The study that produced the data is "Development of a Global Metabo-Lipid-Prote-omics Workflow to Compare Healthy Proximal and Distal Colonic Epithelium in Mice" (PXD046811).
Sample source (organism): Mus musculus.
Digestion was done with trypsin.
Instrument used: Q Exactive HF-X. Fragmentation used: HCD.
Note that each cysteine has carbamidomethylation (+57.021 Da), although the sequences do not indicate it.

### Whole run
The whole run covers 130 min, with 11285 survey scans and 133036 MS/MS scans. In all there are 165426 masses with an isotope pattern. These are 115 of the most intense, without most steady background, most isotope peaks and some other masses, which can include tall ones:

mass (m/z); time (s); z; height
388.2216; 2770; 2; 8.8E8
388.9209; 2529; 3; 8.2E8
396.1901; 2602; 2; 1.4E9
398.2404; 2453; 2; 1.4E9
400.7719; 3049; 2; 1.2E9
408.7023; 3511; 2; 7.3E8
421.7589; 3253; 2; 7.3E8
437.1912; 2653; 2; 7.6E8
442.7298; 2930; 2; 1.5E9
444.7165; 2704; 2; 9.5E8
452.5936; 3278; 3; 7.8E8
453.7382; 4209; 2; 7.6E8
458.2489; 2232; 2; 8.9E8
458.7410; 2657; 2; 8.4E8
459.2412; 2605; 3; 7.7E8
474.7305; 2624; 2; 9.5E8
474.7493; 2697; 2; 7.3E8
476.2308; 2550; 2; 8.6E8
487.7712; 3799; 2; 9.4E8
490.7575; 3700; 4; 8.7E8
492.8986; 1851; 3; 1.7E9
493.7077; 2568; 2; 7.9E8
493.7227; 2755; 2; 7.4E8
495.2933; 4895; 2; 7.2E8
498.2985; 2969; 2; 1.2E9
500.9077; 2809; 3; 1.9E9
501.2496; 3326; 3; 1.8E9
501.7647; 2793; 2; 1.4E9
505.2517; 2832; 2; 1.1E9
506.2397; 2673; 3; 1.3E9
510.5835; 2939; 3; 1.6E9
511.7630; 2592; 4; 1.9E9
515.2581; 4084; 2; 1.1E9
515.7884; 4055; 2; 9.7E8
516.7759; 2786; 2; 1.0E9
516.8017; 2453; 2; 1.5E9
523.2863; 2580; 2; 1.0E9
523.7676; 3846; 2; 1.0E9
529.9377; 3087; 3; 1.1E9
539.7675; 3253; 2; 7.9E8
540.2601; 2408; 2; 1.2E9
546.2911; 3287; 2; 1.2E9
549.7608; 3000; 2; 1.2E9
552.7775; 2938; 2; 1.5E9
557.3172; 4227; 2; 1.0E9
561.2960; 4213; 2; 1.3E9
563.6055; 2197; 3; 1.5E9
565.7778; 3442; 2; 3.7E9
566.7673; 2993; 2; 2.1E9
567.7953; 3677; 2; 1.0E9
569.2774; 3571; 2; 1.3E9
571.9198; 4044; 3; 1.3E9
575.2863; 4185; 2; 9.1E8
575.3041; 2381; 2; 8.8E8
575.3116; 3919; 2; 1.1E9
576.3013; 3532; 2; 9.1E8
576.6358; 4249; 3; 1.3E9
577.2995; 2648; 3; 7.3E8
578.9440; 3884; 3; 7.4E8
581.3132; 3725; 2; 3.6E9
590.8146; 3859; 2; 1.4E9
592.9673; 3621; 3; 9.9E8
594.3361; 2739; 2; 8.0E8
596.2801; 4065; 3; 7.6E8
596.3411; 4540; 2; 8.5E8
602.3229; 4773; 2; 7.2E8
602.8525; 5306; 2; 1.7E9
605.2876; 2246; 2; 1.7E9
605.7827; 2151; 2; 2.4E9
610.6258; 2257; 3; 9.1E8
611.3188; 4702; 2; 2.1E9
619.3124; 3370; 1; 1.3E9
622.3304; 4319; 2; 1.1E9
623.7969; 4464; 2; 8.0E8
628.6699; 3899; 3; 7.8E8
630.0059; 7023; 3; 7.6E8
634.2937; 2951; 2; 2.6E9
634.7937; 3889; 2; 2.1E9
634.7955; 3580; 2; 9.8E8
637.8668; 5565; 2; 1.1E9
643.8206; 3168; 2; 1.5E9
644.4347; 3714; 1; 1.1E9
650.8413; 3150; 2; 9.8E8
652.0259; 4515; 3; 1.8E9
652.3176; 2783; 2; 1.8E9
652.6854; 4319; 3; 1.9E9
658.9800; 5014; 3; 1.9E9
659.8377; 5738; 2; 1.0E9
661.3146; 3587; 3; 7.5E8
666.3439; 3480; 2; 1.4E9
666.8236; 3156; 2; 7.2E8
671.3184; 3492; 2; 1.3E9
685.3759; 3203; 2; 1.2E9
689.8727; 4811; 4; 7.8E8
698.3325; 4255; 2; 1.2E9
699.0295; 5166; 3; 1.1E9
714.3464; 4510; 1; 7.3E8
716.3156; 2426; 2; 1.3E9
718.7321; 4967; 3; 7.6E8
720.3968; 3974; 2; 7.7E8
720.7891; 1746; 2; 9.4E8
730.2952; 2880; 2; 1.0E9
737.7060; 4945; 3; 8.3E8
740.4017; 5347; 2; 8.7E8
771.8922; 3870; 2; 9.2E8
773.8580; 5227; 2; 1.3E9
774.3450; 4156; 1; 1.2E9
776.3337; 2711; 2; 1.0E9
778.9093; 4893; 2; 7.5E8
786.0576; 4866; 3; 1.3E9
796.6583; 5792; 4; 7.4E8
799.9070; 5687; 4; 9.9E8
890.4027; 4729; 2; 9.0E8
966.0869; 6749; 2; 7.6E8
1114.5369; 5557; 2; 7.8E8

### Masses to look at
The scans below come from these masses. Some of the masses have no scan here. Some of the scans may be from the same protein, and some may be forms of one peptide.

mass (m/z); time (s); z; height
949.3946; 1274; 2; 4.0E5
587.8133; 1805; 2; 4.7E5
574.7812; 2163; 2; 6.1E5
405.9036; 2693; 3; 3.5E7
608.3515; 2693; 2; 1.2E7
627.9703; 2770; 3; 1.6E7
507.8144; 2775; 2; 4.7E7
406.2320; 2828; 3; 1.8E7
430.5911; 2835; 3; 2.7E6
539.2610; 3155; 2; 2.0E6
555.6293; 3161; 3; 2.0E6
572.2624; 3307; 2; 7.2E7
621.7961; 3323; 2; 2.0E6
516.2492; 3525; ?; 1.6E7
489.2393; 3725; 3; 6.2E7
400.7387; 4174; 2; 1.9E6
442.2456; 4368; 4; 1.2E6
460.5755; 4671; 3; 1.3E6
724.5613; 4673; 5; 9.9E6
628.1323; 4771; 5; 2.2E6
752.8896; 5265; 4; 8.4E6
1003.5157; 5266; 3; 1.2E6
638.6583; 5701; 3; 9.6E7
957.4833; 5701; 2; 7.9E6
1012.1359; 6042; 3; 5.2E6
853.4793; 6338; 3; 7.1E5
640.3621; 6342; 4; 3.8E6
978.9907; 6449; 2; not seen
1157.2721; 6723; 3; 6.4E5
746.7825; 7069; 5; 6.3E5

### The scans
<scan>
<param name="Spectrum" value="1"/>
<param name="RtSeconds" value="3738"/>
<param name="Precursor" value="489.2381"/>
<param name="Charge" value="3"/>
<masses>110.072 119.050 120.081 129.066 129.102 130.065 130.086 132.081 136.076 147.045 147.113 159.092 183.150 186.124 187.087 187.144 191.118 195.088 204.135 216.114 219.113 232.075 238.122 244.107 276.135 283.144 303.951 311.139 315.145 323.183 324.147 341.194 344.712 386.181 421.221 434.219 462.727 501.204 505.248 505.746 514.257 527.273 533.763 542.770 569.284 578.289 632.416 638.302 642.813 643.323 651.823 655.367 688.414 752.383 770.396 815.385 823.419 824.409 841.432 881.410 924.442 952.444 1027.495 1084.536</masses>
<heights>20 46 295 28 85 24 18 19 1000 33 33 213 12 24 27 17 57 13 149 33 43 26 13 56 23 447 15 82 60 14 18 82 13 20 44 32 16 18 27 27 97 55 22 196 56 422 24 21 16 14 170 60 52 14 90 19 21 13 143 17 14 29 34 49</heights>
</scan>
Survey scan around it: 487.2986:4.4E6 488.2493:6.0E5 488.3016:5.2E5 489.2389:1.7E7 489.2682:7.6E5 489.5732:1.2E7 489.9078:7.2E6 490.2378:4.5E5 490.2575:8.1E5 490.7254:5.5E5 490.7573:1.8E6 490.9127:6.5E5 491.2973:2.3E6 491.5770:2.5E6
Annotated peaks: 110.072 (imm. H) | 120.081 (imm. F) | 129.066 (AG internal) | 129.102 (y1-18) | 130.086 (y1-17) | 136.076 (imm. Y) | 147.113 (y1) | 159.092 (imm. W) | 186.124 (y2-18) | 191.118 (FA-28 internal) | 195.088 (HG internal) | 204.135 (y2) | 216.114 (GW-28 internal) | 219.113 (FA internal) | 244.107 (GW internal) | 276.135 (FAG internal) | 283.144 (a2) | 311.139 (b2) | 315.145 (AGW internal) | 323.183 (y3-18) | 324.147 (WH internal) | 341.194 (y3) | 386.181 (AGWA internal) | 421.221 (y7^2) | 505.746 (y8-17^2) | 514.257 (y8^2) | 527.273 (y4) | 533.763 (y9-18^2) | 542.770 (y9^2) | 569.284 (y10-18^2) | 578.289 (y10^2) | 642.813 (y11-18^2) | 651.823 (y11^2) | 655.367 (y5) | 752.383 (y6-18) | 770.396 (y6) | 823.419 (y7-18) | 824.409 (y7-17) | 841.432 (y7) | 1084.536 (y9)
Candidates:
1. YFAGWADKWHGK 99%
Source protein: Aldehyde dehydrogenase X, mitochondrial (Aldh1b1, Q9CZS1)

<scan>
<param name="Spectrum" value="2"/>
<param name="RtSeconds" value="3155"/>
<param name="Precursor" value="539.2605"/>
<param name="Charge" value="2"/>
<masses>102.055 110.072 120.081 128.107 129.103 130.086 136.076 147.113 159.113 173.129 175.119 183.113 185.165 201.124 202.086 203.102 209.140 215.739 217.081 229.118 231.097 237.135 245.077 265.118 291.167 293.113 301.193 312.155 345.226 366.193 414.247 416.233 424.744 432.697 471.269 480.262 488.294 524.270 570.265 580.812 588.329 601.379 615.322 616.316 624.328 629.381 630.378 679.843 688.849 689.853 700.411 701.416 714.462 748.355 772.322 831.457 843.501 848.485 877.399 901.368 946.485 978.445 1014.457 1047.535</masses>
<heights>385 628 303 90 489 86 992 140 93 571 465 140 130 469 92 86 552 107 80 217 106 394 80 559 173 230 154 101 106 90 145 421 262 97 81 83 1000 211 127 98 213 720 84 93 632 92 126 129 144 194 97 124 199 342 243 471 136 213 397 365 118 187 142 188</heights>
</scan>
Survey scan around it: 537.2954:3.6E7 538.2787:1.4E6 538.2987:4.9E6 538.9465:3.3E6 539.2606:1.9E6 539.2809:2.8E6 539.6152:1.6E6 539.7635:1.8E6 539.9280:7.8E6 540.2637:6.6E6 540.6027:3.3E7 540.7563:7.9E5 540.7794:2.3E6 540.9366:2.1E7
Annotated peaks: 102.055 (imm. E) | 173.129 (a2) | 175.119 (y1) | 183.113 (b2-18) | 201.124 (b2) | 312.155 (b3-18) | 345.226 (y3) | 588.329 (y5) | 748.355 (y6) | 877.399 (y7) | 978.445 (y8)
Candidates:
1. VTECGWAVR 99%
Source protein: Cyclin-G-associated kinase (Gak, Q99KY4)

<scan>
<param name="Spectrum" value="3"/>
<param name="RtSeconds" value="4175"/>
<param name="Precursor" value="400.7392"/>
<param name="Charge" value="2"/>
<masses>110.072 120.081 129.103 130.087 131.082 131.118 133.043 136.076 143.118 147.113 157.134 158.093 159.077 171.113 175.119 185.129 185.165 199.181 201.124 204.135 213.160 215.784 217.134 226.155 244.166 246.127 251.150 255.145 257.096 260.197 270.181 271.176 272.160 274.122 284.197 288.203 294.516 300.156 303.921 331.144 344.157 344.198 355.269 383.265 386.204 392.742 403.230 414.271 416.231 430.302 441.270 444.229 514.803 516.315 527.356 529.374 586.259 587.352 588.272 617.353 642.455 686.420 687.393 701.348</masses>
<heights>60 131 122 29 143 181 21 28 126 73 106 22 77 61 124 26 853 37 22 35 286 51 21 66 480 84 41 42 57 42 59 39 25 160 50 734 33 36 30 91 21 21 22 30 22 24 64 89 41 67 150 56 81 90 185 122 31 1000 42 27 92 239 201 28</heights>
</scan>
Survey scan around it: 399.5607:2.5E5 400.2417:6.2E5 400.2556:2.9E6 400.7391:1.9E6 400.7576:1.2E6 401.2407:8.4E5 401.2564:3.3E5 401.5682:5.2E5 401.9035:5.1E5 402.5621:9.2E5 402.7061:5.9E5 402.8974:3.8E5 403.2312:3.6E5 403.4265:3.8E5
Annotated peaks: 129.103 (y1-18) | 130.087 (y1-17) | 133.043 (imm. C(cam)) | 147.113 (y1) | 226.155 (y2-18) | 244.166 (y2) | 246.127 (a2) | 274.122 (b2) | 344.198 (y6^2) | 414.271 (y4) | 416.231 (a4) | 444.229 (b4) | 527.356 (y5) | 687.393 (y6)
Candidates:
1. LCIGIPK 98%
Source protein: Glutamyl-tRNA(Gln) amidotransferase subunit A, mitochondrial (Qrsl1, Q9CZN8)

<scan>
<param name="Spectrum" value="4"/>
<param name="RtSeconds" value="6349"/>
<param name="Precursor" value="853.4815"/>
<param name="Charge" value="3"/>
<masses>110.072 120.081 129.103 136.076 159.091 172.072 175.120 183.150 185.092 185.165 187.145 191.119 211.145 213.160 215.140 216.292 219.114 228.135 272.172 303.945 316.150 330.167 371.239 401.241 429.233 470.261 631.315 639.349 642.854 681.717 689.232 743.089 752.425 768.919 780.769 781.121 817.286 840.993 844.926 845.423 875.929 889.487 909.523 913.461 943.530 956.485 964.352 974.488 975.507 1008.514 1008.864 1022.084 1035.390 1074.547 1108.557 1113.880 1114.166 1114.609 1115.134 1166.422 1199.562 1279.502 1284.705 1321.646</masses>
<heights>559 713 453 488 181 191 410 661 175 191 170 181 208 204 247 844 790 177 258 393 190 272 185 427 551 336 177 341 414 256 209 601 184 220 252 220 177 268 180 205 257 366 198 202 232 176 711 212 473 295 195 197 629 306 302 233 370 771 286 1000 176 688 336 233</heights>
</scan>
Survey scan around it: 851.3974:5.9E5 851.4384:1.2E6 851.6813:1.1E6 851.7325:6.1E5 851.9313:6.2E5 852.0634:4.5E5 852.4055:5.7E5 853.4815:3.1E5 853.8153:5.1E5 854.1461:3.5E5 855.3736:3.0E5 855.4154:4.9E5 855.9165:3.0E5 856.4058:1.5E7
Annotated peaks: 110.072 (imm. H) | 120.081 (imm. F) | 136.076 (imm. Y) | 175.120 (y1) | 191.119 (a2) | 219.114 (b2) | 639.349 (y5) | 642.854 (y11^2) | 752.425 (y6) | 840.993 (y15^2) | 889.487 (y7) | 909.523 (y16^2) | 1022.084 (y18^2) | 1284.705 (y11)
Candidates:
1. FALPSPQHILGLPIGQHIYLSTR 90%
Source protein: NADH-cytochrome b5 reductase 3 (Cyb5r3, Q9DCN2)

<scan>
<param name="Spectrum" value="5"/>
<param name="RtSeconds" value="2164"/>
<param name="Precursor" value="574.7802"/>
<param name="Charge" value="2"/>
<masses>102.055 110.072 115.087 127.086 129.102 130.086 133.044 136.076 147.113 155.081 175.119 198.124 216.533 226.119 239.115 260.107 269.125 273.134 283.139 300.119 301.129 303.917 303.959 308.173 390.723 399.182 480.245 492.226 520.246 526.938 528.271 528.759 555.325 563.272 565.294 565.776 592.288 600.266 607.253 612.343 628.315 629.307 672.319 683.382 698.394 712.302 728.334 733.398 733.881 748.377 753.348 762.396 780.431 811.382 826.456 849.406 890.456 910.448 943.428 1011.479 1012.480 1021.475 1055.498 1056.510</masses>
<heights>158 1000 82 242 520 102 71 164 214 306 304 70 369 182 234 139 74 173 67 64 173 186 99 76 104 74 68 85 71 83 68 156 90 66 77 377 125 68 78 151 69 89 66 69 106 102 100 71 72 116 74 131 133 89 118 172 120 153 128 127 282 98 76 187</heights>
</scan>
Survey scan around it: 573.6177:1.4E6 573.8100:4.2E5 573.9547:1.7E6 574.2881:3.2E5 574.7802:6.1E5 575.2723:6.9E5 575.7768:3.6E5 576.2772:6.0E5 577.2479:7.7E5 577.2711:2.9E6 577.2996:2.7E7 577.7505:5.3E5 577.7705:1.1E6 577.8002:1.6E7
Annotated peaks: 110.072 (imm. H) | 133.044 (imm. C(cam)) | 136.076 (imm. Y) | 175.119 (y1) | 239.115 (b2) | 565.776 (parent-18^2) | 712.302 (y5) | 811.382 (y6) | 910.448 (y7)
Candidates:
1. HTVVVYCDR 80%
Source protein: Dephospho-CoA kinase domain-containing protein (Dcakd, Q8BHC4), if the peptide is right

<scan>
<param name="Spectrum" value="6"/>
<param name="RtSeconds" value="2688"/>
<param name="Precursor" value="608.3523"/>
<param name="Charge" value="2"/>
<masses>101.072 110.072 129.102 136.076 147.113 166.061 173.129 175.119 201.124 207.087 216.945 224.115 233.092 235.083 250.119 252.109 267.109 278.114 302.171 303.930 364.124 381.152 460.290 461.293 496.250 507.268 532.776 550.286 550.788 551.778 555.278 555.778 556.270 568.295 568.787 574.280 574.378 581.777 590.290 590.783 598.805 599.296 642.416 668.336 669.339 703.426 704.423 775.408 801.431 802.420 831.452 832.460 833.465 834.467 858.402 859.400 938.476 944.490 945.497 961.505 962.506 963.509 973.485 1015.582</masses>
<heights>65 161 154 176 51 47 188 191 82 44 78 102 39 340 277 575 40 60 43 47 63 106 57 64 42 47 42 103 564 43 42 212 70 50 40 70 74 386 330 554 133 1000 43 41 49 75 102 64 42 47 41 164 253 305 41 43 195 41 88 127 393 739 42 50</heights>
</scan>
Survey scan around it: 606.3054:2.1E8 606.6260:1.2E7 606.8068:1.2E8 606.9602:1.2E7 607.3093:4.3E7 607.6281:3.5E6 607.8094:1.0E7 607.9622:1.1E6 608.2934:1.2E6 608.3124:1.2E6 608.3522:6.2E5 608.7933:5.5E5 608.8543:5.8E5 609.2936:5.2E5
Annotated peaks: 173.129 (a2) | 201.124 (b2) | 302.171 (b3) | 556.270 (y5-18) | 574.280 (y5) | 642.416 (b6) | 801.431 (y7) | 1015.582 (y9)
Candidates:
1. TVTIKVPEKNS 90%
Source protein: Aldehyde dehydrogenase X, mitochondrial (Aldh1b1, Q9CZS1)

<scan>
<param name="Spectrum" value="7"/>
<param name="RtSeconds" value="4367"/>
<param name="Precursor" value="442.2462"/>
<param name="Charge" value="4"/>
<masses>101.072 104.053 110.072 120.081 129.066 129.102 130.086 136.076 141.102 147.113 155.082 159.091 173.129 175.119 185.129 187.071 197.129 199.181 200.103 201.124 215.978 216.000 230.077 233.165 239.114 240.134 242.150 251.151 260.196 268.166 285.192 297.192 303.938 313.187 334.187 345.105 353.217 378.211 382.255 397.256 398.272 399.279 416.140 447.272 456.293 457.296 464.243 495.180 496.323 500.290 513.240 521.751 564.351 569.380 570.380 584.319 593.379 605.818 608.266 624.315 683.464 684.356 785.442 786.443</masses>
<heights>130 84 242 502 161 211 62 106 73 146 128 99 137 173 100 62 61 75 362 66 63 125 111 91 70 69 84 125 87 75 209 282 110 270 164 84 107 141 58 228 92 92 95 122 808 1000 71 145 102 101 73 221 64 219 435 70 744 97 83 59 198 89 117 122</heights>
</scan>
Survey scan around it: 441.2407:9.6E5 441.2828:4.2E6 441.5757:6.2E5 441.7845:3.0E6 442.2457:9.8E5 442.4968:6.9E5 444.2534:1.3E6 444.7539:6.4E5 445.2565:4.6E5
Annotated peaks: 101.072 (a1) | 110.072 (imm. H) | 120.081 (imm. F) | 129.102 (y1-18) | 130.086 (y1-17) | 147.113 (y1) | 240.134 (b2-17) | 260.196 (y2) | 297.192 (y5^2) | 334.187 (PVH internal) | 345.105 (DND internal) | 353.217 (b3-17) | 397.256 (y3) | 416.140 (ADND internal) | 447.272 (LPVH internal) | 464.243 (b8-18^2) | 496.323 (y4) | 500.290 (b4-17) | 521.751 (b9-18^2) | 593.379 (y5)
Candidates:
1. QKLFQADNDLPVHLK 90%
Source protein: Cytochrome c oxidase subunit 7A1, mitochondrial (Cox7a1, P56392)
Probably co-isolated: AGALLPAIR/2 at m/z 441.28, with 129.066 (b2) | 175.119 (y1) | 200.103 (b3) | 313.187 (b4) | 456.293 (y4) | 569.380 (y5)

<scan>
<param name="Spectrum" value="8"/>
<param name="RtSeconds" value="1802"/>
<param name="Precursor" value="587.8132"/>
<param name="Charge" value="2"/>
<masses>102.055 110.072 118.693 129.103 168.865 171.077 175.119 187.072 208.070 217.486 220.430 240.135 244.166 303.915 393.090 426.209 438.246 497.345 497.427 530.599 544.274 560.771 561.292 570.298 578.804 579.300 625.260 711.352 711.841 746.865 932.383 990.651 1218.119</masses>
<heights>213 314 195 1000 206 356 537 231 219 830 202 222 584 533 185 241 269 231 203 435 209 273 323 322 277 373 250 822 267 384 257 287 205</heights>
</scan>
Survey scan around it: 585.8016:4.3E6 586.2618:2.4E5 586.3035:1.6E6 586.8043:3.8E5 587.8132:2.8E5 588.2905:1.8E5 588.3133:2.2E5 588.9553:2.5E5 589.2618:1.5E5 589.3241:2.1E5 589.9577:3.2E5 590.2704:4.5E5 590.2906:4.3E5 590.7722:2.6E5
Annotated peaks: no assignments
Candidates: not identified

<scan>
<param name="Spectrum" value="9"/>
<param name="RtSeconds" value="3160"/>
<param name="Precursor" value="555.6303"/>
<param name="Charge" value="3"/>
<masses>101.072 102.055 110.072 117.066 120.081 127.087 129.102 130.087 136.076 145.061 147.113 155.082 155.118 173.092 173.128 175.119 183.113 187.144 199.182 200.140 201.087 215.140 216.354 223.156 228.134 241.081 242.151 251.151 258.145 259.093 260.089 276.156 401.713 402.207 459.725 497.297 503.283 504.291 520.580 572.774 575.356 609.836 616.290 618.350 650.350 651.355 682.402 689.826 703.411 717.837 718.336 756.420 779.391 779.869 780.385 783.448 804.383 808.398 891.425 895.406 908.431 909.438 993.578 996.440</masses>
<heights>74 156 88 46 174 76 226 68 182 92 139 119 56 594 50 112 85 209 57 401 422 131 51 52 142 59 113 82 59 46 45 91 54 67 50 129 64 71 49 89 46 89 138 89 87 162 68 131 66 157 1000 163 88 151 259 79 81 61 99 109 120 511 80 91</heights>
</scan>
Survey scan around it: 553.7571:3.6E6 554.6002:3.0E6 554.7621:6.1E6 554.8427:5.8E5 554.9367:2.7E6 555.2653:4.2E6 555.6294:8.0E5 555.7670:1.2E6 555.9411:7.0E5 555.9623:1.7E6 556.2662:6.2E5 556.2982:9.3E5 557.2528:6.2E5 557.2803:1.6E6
Annotated peaks: 101.072 (imm. Q) | 117.066 (a2) | 145.061 (b2) | 175.119 (y1) | 260.089 (b3) | 497.297 (y9^2) | 609.836 (y11-17^2) | 618.350 (y11^2) | 682.402 (y6) | 703.411 (y13^2) | 783.448 (y7) | 993.578 (y9)
Candidates:
1. SGDGLQNPLTGPQKPR 90%
Source protein: SH2 domain-containing protein 4A (Sh2d4a, Q9D7V1)

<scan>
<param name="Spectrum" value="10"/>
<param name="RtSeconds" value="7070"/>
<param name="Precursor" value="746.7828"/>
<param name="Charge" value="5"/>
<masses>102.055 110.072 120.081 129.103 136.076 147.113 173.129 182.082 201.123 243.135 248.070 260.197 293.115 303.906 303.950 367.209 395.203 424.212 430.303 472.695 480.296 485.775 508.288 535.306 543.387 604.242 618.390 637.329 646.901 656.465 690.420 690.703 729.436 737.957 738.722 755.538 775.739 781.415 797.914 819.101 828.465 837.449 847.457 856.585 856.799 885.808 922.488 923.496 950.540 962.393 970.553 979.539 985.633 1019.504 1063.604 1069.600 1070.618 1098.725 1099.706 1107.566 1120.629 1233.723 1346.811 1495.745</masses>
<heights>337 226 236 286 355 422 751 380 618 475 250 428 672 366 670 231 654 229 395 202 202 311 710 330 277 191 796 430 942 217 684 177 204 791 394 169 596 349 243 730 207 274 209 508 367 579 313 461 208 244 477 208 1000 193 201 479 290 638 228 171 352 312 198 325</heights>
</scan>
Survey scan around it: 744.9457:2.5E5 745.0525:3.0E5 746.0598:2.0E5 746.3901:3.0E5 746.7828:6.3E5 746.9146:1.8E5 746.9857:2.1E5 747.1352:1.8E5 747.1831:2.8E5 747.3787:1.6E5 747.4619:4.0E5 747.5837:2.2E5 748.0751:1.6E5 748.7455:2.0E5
Annotated peaks: 102.055 (imm. E) | 110.072 (imm. H) | 120.081 (imm. F) | 248.070 (b2) | 604.242 (b5) | 738.722 (y18^3) | 781.415 (y19^3) | 819.101 (y20^3) | 856.799 (y21^3) | 885.808 (y22^3) | 922.488 (y15^2) | 923.496 (y23^3) | 962.393 (b8) | 1019.504 (y8) | 1107.566 (y18^2)
Candidates:
1. SCQDLQTEISILQEQISHLQFVIHSQHQNLR 90%
Source protein: Coiled-coil domain-containing protein 68 (Ccdc68, Q8BVC4)

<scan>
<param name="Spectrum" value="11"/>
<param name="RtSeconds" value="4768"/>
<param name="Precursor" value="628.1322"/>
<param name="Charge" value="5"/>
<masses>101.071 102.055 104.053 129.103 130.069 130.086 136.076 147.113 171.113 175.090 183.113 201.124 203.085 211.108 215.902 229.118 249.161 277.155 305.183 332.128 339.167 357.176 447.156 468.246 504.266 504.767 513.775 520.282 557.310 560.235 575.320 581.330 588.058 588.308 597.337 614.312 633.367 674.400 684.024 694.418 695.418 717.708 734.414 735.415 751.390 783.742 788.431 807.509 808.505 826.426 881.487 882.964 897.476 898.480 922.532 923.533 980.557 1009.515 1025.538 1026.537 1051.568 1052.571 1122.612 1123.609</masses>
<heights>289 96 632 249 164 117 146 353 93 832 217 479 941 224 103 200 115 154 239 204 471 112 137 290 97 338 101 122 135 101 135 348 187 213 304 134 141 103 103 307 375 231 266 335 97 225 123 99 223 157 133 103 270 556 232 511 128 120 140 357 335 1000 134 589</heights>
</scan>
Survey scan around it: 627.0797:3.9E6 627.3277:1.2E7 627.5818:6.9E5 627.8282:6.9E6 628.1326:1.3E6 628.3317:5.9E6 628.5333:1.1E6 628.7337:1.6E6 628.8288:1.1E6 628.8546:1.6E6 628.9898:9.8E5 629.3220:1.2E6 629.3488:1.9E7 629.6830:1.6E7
Annotated peaks: 102.055 (imm. E) | 129.103 (y1-18) | 130.086 (y1-17) | 147.113 (y1) | 557.310 (b5-18) | 575.320 (b5) | 684.024 (y20^3) | 751.390 (y22^3) | 783.742 (y23^3) | 788.431 (b7) | 826.426 (y16^2) | 882.964 (y17^2) | 1009.515 (b20-18^2) | 1025.538 (y20^2)
Candidates:
1. KTFPTVNPTTGEVIGHVAEGDRADVDLAVK 90%
Source protein: Aldehyde dehydrogenase X, mitochondrial (Aldh1b1, Q9CZS1)

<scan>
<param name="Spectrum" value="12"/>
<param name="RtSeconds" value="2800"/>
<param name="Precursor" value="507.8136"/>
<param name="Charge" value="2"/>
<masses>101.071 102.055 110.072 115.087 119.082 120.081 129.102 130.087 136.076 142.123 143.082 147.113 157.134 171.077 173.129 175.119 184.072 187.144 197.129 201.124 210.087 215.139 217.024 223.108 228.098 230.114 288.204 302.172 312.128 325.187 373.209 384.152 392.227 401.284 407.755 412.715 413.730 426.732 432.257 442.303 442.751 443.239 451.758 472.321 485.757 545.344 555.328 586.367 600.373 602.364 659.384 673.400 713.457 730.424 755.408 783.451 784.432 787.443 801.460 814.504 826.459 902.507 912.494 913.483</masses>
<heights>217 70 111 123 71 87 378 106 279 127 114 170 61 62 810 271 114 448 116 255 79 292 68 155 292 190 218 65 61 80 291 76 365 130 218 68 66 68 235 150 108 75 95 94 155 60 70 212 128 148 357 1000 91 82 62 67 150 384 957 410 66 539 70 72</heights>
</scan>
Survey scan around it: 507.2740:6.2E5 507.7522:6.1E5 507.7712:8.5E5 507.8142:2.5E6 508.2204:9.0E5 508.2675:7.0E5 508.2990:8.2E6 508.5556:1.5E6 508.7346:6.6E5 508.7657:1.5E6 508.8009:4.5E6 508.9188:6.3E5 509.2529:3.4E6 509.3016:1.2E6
Compared with scan 6, this peptide measures about 201.08 Da lighter. Shared peaks include scan 6's b2 and b3. Moved by the same mass: scan 6's y5 to 373.209 (y3 here), y9 to 814.504 (y7 here).
Annotated peaks: 102.055 (imm. E) | 129.102 (y1-18) | 130.087 (y1-17) | 147.113 (y1) | 173.129 (a2) | 201.124 (b2) | 302.172 (b3) | 373.209 (y3) | 407.755 (y7^2) | 442.303 (VTIK internal) | 600.373 (y5) | 713.457 (y6) | 814.504 (y7)
Candidates:
1. TVTIKVPEK 99%
Source protein: Aldehyde dehydrogenase X, mitochondrial (Aldh1b1, Q9CZS1)
Probably co-isolated: ITQSNAILR/2 at m/z 508.30, with 175.119 (y1) | 215.139 (b2) | 288.204 (y2) | 586.367 (y5) | 673.400 (y6) | 801.460 (y7) | 902.507 (y8)

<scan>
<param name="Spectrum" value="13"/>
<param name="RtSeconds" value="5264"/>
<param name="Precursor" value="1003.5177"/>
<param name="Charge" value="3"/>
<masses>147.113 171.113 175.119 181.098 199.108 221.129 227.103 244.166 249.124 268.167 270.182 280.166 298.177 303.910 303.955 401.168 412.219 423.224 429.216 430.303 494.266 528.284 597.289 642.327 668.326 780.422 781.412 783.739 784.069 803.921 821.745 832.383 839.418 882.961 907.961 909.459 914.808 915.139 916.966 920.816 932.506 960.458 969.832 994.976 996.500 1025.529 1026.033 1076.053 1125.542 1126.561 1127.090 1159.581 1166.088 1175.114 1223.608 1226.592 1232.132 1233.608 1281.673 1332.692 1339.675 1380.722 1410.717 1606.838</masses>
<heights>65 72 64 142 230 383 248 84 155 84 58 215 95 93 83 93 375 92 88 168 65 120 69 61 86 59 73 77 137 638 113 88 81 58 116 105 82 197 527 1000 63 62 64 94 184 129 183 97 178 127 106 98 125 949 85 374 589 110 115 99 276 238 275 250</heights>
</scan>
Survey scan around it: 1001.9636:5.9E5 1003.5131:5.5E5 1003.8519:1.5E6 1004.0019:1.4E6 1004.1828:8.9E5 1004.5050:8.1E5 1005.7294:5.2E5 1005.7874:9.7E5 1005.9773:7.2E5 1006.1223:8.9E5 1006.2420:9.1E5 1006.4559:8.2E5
Relative to scan 11, the neutral mass is about 128.09 Da lighter. The peaks in common include scan 11's y1, y17^2 and y20^2.
Annotated peaks: 147.113 (y1) | 171.113 (IG internal) | 181.098 (PT-18 internal) | 199.108 (PT internal) | 221.129 (a2) | 249.124 (b2) | 270.182 (VIG internal) | 280.166 (PTV-18 internal) | 298.177 (PTV internal) | 401.168 (ADVD internal) | 412.219 (PTVN internal) | 429.216 (b4-18) | 430.303 (y4) | 528.284 (b5-18) | 642.327 (b6-18) | 882.961 (y17^2) | 916.966 (b18-18^2) | 920.816 (y27^3) | 932.506 (y18^2) | 969.832 (y28^3) | 1025.529 (y20^2) | 1026.033 (y20^2 M+1) | 1076.053 (y21^2) | 1125.542 (b22^2) | 1126.561 (y22^2) | 1166.088 (y23-18^2) | 1175.114 (y23^2) | 1223.608 (b24-18^2) | 1226.592 (b12-18) | 1232.132 (y24^2) | 1281.673 (y25^2) | 1339.675 (b13-18) | 1380.722 (y27^2)
Candidates:
1. TFPTVNPTTGEVIGHVAEGDRADVDLAVK 90%
Source protein: Aldehyde dehydrogenase X, mitochondrial (Aldh1b1, Q9CZS1)

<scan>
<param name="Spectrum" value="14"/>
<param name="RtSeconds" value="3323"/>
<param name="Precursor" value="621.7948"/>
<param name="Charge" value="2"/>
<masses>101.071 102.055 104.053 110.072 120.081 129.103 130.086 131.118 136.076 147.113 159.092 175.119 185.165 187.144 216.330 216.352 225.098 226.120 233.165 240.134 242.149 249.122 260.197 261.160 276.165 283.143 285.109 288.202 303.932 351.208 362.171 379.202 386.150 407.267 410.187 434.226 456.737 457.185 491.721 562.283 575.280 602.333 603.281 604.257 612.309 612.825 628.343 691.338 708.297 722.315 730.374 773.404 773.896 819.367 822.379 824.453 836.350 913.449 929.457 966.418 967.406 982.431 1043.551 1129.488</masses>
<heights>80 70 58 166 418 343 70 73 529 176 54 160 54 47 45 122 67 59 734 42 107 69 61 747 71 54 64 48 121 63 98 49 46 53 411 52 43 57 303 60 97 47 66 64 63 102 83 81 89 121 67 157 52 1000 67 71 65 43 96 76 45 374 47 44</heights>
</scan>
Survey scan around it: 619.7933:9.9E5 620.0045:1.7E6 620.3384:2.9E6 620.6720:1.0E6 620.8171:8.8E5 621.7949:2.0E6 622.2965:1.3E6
Annotated peaks: 101.071 (imm. Q) | 102.055 (imm. E) | 120.081 (imm. F) | 129.103 (y1-18) | 130.086 (y1-17) | 136.076 (imm. Y) | 147.113 (y1) | 233.165 (a2) | 261.160 (b2) | 386.150 (PCQ internal) | 410.187 (y7^2) | 434.226 (y4) | 457.185 (PCQA internal) | 491.721 (y8^2) | 562.283 (y5) | 722.315 (y6) | 819.367 (y7) | 982.431 (y8)
Candidates:
1. LFYPCQASEK 99%
Source protein: Platelet-activating factor acetylhydrolase 2, cytoplasmic (Pafah2, Q8VDG7)

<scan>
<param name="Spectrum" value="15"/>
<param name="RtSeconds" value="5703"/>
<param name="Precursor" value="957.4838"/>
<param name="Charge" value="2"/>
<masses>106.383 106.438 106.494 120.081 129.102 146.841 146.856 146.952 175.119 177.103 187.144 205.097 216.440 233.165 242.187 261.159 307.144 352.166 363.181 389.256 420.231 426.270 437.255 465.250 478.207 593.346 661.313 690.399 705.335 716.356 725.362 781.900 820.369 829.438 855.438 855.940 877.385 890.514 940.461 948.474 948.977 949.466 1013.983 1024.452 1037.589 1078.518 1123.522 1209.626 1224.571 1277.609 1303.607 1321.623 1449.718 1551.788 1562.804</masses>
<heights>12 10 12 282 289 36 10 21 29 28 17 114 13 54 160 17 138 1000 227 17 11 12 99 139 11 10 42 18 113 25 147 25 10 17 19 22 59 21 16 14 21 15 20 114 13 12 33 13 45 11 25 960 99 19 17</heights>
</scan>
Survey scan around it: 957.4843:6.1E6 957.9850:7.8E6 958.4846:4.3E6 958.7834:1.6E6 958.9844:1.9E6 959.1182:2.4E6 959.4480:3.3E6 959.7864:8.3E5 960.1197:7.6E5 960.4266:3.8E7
Annotated peaks: 120.081 (imm. F) | 175.119 (y1) | 177.103 (a2) | 205.097 (b2) | 233.165 (FI-28 internal) | 242.187 (IK internal) | 261.159 (FI internal) | 352.166 (b3) | 363.181 (y3) | 389.256 (FIK internal) | 426.270 (KPTV internal) | 437.255 (a4) | 465.250 (b4) | 478.207 (y4) | 593.346 (b5) | 661.313 (y12^2) | 690.399 (b6) | 705.335 (y6) | 716.356 (y13-18^2) | 725.362 (y13^2) | 781.900 (y14^2) | 820.369 (y7) | 855.438 (y15^2) | 855.940 (y15^2 M+1) | 877.385 (y8) | 890.514 (b8) | 948.474 (parent-18^2) | 948.977 (parent-17^2) | 1024.452 (y9) | 1037.589 (b9) | 1123.522 (y10) | 1209.626 (b11) | 1224.571 (y11) | 1303.607 (y12-18) | 1321.623 (y12) | 1449.718 (y13) | 1551.788 (b14) | 1562.804 (y14)
Candidates:
1. GFFIKPTVFGDVQDGMR 99%
Source protein: Aldehyde dehydrogenase X, mitochondrial (Aldh1b1, Q9CZS1)

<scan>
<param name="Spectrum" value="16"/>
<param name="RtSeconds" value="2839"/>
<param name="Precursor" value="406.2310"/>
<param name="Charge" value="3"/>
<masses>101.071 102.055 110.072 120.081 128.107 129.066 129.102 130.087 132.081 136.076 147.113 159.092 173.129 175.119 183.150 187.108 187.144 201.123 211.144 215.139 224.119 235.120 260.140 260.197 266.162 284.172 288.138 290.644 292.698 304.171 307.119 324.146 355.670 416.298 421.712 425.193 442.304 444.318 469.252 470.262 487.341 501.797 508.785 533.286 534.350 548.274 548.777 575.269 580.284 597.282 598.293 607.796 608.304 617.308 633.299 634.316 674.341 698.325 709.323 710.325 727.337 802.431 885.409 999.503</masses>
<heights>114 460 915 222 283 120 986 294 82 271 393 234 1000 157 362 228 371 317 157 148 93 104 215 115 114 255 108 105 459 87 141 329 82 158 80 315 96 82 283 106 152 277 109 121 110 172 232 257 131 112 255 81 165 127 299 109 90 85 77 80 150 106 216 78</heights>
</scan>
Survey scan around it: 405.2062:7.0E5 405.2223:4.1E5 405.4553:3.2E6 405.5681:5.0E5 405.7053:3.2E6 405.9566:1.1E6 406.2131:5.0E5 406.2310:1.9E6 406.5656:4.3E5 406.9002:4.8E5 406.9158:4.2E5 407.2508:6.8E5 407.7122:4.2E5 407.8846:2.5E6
Against scan 6, this peptide measures about 0.98 Da heavier. Recurring here: that scan's b2. Shifted by that mass: that scan's y5 to 575.269, y7 to 802.431.
Annotated peaks: 102.055 (imm. E) | 173.129 (a2) | 201.123 (b2) | 288.138 (y5^2) | 508.785 (y9^2) | 575.269 (y5) | 674.341 (y6) | 802.431 (y7)
Candidates:
1. TVTIKVPEKN(+0.98)S 55%
2. DVFRDPALKR 15%
Another sequence also explains some of the peaks.
Source protein: Aldehyde dehydrogenase X, mitochondrial (Aldh1b1, Q9CZS1), if the peptide is right

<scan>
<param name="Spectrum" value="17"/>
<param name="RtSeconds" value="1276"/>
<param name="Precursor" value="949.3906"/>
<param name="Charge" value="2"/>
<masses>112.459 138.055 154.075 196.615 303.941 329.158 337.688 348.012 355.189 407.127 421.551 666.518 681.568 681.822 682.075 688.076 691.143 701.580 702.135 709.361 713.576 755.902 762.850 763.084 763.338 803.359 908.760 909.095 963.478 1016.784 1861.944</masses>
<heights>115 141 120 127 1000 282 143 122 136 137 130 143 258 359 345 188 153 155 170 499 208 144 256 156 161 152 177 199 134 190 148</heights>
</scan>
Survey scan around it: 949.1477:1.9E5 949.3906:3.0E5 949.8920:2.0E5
Annotated peaks: no assignments
Candidates: unassigned

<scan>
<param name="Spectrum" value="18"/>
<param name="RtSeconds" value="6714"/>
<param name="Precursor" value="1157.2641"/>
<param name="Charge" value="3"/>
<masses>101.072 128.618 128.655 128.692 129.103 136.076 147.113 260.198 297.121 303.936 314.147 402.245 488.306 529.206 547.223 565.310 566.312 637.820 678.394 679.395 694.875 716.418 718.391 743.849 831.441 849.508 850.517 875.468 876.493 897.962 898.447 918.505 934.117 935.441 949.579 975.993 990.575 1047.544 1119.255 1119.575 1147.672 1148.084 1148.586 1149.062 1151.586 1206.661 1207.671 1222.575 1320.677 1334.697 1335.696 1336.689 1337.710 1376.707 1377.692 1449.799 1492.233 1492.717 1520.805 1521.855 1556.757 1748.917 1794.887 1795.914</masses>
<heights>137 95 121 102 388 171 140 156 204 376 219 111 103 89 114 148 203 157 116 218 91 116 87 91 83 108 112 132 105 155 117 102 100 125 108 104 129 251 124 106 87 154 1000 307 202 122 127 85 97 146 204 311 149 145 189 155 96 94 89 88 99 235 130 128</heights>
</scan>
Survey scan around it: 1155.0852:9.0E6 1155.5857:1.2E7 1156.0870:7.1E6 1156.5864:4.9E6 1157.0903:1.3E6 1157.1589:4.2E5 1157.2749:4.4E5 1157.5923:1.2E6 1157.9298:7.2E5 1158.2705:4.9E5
Annotated peaks: 101.072 (imm. Q) | 129.103 (y1-18) | 136.076 (imm. Y) | 147.113 (y1) | 260.198 (y2) | 488.306 (y4) | 716.418 (y6) | 718.391 (b6) | 831.441 (y7) | 897.962 (y15^2) | 918.505 (b8) | 1047.544 (b9) | 1148.586 (b10) | 1151.586 (parent-17^3) | 1206.661 (y10) | 1207.671 (y10 M+1) | 1376.707 (b12) | 1377.692 (b24^2) | 1794.887 (y15)
Candidates:
1. DRVYLASLETLDNGKPFQESYVLDLDEVIK 90%
Source protein: Aldehyde dehydrogenase X, mitochondrial (Aldh1b1, Q9CZS1)

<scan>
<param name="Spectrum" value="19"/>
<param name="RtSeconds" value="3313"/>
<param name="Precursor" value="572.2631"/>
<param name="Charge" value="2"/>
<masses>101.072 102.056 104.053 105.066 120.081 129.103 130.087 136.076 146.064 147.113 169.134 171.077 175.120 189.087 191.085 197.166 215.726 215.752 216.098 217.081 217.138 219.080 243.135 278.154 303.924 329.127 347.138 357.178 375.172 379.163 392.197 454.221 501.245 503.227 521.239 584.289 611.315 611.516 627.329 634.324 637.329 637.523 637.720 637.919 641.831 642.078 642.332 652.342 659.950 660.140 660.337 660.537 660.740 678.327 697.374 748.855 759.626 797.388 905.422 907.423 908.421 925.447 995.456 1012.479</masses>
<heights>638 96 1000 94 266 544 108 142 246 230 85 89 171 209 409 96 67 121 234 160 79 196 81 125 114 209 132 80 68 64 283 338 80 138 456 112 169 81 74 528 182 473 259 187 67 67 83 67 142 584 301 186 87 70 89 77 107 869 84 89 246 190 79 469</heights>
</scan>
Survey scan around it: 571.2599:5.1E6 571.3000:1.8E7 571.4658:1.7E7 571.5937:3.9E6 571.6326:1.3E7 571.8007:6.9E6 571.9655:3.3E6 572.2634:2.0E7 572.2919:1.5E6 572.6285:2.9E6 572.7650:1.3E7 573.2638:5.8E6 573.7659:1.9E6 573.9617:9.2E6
Annotated peaks: 101.072 (imm. Q) | 102.056 (imm. E) | 104.053 (imm. M) | 129.103 (y1-18) | 130.087 (y1-17) | 136.076 (imm. Y) | 147.113 (y1) | 191.085 (a2) | 216.098 (SQ internal) | 219.080 (b2) | 243.135 (LE internal) | 278.154 (y2) | 329.127 (b3-18) | 347.138 (b3) | 357.178 (LEN internal) | 375.172 (y3-17) | 379.163 (SQY internal) | 392.197 (y3) | 454.221 (y7-18^2) | 503.227 (y4-18) | 521.239 (y4) | 634.324 (y5) | 797.388 (y6) | 908.421 (y7-17) | 925.447 (y7) | 995.456 (y8-17) | 1012.479 (y8)
Candidates:
1. MSQYLENMK 99%
Source protein: NADH-cytochrome b5 reductase 3 (Cyb5r3, Q9DCN2)

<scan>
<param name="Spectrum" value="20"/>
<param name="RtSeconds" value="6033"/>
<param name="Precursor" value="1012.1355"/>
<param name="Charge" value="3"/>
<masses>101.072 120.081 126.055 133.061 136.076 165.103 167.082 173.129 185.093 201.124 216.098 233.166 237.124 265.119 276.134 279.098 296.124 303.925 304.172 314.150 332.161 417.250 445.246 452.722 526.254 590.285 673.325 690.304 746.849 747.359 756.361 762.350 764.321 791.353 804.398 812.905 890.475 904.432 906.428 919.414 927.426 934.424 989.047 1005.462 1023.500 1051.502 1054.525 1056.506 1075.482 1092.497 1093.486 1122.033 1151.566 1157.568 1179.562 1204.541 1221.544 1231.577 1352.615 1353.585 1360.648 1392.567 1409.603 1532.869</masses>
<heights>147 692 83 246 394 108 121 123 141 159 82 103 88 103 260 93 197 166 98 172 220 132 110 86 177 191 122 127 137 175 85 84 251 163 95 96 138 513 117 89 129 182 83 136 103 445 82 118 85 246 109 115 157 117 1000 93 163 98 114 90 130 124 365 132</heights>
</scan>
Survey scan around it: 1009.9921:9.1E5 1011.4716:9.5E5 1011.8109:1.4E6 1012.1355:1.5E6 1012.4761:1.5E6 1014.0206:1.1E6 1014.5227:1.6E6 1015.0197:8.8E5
Annotated peaks: 120.081 (imm. F) | 136.076 (imm. Y) | 216.098 (b2) | 791.353 (b7) | 1056.506 (y20^2) | 1122.033 (y21^2) | 1157.568 (y22^2)
Candidates:
1. TNLDEFAMGSGSTDGVFGPVRNPWTYSK at M+1 50%
Source protein: Glutamyl-tRNA(Gln) amidotransferase subunit A, mitochondrial (Qrsl1, Q9CZN8), if the peptide is right

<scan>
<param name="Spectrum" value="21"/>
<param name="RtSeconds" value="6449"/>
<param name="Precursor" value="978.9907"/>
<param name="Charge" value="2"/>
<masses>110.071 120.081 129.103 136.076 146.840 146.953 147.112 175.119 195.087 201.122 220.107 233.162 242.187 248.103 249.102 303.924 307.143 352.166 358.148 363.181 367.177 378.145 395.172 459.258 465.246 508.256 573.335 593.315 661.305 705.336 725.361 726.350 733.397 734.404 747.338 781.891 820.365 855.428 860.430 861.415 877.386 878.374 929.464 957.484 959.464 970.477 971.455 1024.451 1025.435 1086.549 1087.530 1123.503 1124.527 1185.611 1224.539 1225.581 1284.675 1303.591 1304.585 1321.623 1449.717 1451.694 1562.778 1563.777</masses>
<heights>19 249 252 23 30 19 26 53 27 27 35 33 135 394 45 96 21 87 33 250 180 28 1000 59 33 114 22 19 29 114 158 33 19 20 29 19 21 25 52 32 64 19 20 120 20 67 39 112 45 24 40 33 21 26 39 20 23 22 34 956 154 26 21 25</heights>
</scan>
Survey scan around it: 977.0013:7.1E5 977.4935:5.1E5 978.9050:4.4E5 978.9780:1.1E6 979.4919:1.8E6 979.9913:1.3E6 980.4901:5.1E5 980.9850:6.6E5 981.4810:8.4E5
Relative to scan 15, the neutral mass is about 43.01 Da heavier. The peaks in common include scan 15's y3, y6, y7, y8, y9, y12, y13 and y13^2. Shifted by that mass: scan 15's b2 to 248.103, b3 to 395.172, b4 to 508.256, b6 to 733.397.
Annotated peaks: 120.081 (imm. F) | 175.119 (y1) | 201.122 (TV internal) | 220.107 (a2) | 242.187 (IK internal) | 248.103 (b2) | 363.181 (y3) | 367.177 (a3) | 395.172 (b3) | 508.256 (b4) | 705.336 (y6) | 725.361 (y13^2) | 733.397 (b6) | 820.365 (y7) | 877.386 (y8) | 970.477 (parent-17^2) | 1024.451 (y9) | 1304.585 (y12-17) | 1321.623 (y12) | 1449.717 (y13)
Candidates:
1. (+43.01)-GFFIKPTVFGDVQDGMR 90%
Source protein: Aldehyde dehydrogenase X, mitochondrial (Aldh1b1, Q9CZS1)

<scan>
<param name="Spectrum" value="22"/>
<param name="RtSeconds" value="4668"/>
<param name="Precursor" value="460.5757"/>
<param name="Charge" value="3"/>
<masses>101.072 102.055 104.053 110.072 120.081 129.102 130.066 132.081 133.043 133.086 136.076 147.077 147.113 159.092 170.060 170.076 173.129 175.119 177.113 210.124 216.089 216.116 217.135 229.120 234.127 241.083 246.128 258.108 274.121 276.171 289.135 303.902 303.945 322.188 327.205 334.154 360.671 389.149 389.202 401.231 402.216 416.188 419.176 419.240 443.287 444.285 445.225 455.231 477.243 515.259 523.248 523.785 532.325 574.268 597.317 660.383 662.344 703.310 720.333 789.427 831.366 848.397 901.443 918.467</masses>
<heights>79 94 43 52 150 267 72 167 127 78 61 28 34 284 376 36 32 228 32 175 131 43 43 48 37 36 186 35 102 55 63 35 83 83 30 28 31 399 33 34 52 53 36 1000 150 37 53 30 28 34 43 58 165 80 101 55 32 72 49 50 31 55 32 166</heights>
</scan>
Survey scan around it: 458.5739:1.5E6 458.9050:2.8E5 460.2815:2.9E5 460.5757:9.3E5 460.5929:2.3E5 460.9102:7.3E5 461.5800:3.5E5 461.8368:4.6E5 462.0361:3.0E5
Annotated peaks: 101.072 (imm. Q) | 102.055 (imm. E) | 120.081 (imm. F) | 159.092 (imm. W) | 175.119 (y1) | 210.124 (y3^2) | 258.108 (EQ internal) | 276.171 (FK internal) | 322.188 (y2) | 334.154 (b2) | 360.671 (b5^2) | 401.231 (y3-18) | 402.216 (y3-17) | 416.188 (b6-17^2) | 419.240 (y3) | 445.225 (b3-17) | 523.785 (y8^2) | 532.325 (y4) | 574.268 (b4-17) | 597.317 (y9^2) | 660.383 (y5) | 703.310 (b5-17) | 720.333 (b5) | 789.427 (y6) | 831.366 (b6-17) | 848.397 (b6) | 901.443 (y7-17) | 918.467 (y7)
Candidates:
1. WFKEEQLPFR 99%
Source protein: SH2 domain-containing protein 4A (Sh2d4a, Q9D7V1)

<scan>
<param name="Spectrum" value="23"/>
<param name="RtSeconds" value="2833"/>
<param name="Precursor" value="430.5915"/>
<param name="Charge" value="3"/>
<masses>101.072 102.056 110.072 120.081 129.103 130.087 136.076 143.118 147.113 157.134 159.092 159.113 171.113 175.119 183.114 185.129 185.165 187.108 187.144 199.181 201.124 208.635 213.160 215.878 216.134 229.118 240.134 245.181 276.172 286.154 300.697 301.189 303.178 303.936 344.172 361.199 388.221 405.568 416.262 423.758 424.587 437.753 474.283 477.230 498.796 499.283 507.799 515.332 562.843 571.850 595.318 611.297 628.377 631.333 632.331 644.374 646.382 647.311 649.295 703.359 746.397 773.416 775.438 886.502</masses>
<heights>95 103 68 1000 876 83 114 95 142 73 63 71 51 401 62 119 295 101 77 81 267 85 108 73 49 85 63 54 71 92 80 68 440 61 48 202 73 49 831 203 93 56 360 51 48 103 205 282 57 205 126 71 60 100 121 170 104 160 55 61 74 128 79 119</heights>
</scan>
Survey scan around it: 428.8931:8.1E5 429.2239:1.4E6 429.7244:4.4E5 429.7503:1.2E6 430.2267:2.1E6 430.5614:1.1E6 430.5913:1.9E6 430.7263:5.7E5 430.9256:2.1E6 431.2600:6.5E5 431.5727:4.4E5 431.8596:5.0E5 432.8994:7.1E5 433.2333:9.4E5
Annotated peaks: 101.072 (imm. Q) | 102.056 (imm. E) | 120.081 (imm. F) | 175.119 (y1) | 185.165 (VI-28 internal) | 201.124 (EV-28 internal) | 208.635 (y3^2) | 213.160 (VI internal) | 229.118 (EV internal) | 276.172 (b2) | 286.154 (y2-17) | 303.178 (y2) | 388.221 (b6^2) | 416.262 (y3) | 424.587 (parent-18^3) | 437.753 (b7^2) | 498.796 (y8-18^2) | 499.283 (y8-17^2) | 507.799 (y8^2) | 515.332 (y4) | 562.843 (y9-18^2) | 571.850 (y9^2) | 628.377 (b5-18) | 644.374 (y5) | 773.416 (y6) | 775.438 (b6) | 886.502 (y7)
Candidates:
1. FKKIEEVIQR 99%
Source protein: Aldehyde dehydrogenase X, mitochondrial (Aldh1b1, Q9CZS1)

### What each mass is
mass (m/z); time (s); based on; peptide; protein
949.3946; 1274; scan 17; unknown; -
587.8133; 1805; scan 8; unknown; -
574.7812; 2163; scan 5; HTVVVYCDR (uncertain); Dcakd, if the peptide is right
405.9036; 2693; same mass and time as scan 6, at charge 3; TVTIKVPEKNS; Aldh1b1
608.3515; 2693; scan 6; TVTIKVPEKNS; Aldh1b1
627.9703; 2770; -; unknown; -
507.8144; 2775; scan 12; TVTIKVPEK; Aldh1b1
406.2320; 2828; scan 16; TVTIKVPEKN(+0.98)S (uncertain); Aldh1b1, if the peptide is right
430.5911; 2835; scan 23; FKKIEEVIQR; Aldh1b1
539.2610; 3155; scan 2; VTECGWAVR; Gak
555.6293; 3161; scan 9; SGDGLQNPLTGPQKPR; Sh2d4a
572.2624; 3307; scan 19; MSQYLENMK; Cyb5r3
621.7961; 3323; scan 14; LFYPCQASEK; Pafah2
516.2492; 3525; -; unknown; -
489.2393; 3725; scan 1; YFAGWADKWHGK; Aldh1b1
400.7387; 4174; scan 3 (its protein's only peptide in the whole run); LCIGIPK; Qrsl1 (rests on one peptide)
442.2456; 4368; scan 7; QKLFQADNDLPVHLK; Cox7a1
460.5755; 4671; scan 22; WFKEEQLPFR; Sh2d4a
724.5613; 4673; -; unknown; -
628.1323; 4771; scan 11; KTFPTVNPTTGEVIGHVAEGDRADVDLAVK; Aldh1b1
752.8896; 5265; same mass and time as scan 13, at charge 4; TFPTVNPTTGEVIGHVAEGDRADVDLAVK; Aldh1b1
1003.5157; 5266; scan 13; TFPTVNPTTGEVIGHVAEGDRADVDLAVK; Aldh1b1
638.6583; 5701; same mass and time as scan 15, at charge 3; GFFIKPTVFGDVQDGMR; Aldh1b1
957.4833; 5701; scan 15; GFFIKPTVFGDVQDGMR; Aldh1b1
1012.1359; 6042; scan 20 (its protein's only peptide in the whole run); TNLDEFAMGSGSTDGVFGPVRNPWTYSK at M+1 (uncertain); Qrsl1, if the peptide is right (rests on one peptide)
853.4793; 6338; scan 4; FALPSPQHILGLPIGQHIYLSTR; Cyb5r3
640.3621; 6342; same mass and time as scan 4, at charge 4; FALPSPQHILGLPIGQHIYLSTR; Cyb5r3
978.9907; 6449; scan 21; (+43.01)-GFFIKPTVFGDVQDGMR; Aldh1b1
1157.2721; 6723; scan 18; DRVYLASLETLDNGKPFQESYVLDLDEVIK; Aldh1b1
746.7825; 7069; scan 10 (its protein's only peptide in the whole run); SCQDLQTEISILQEQISHLQFVIHSQHQNLR; Ccdc68 (rests on one peptide)

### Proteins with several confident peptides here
- Scans 1, 6, 11, 12, 13, 15, 18, 21 and 23: 8 peptides of Aldehyde dehydrogenase X, mitochondrial (Aldh1b1, Q9CZS1). These scans cover residues 54-83, 117-146, 150-161, 397-413, 429-438 and 509-519 of its 519 residues. Scan 16 may belong here too.
- Scans 4 and 19: 2 peptides of NADH-cytochrome b5 reductase 3 (Cyb5r3, Q9DCN2). These scans cover residues 62-84 and 127-135 of its 301 residues.
- Scans 9 and 22: 2 peptides of SH2 domain-containing protein 4A (Sh2d4a, Q9D7V1). These scans cover residues 237-252 and 293-302 of its 421 residues.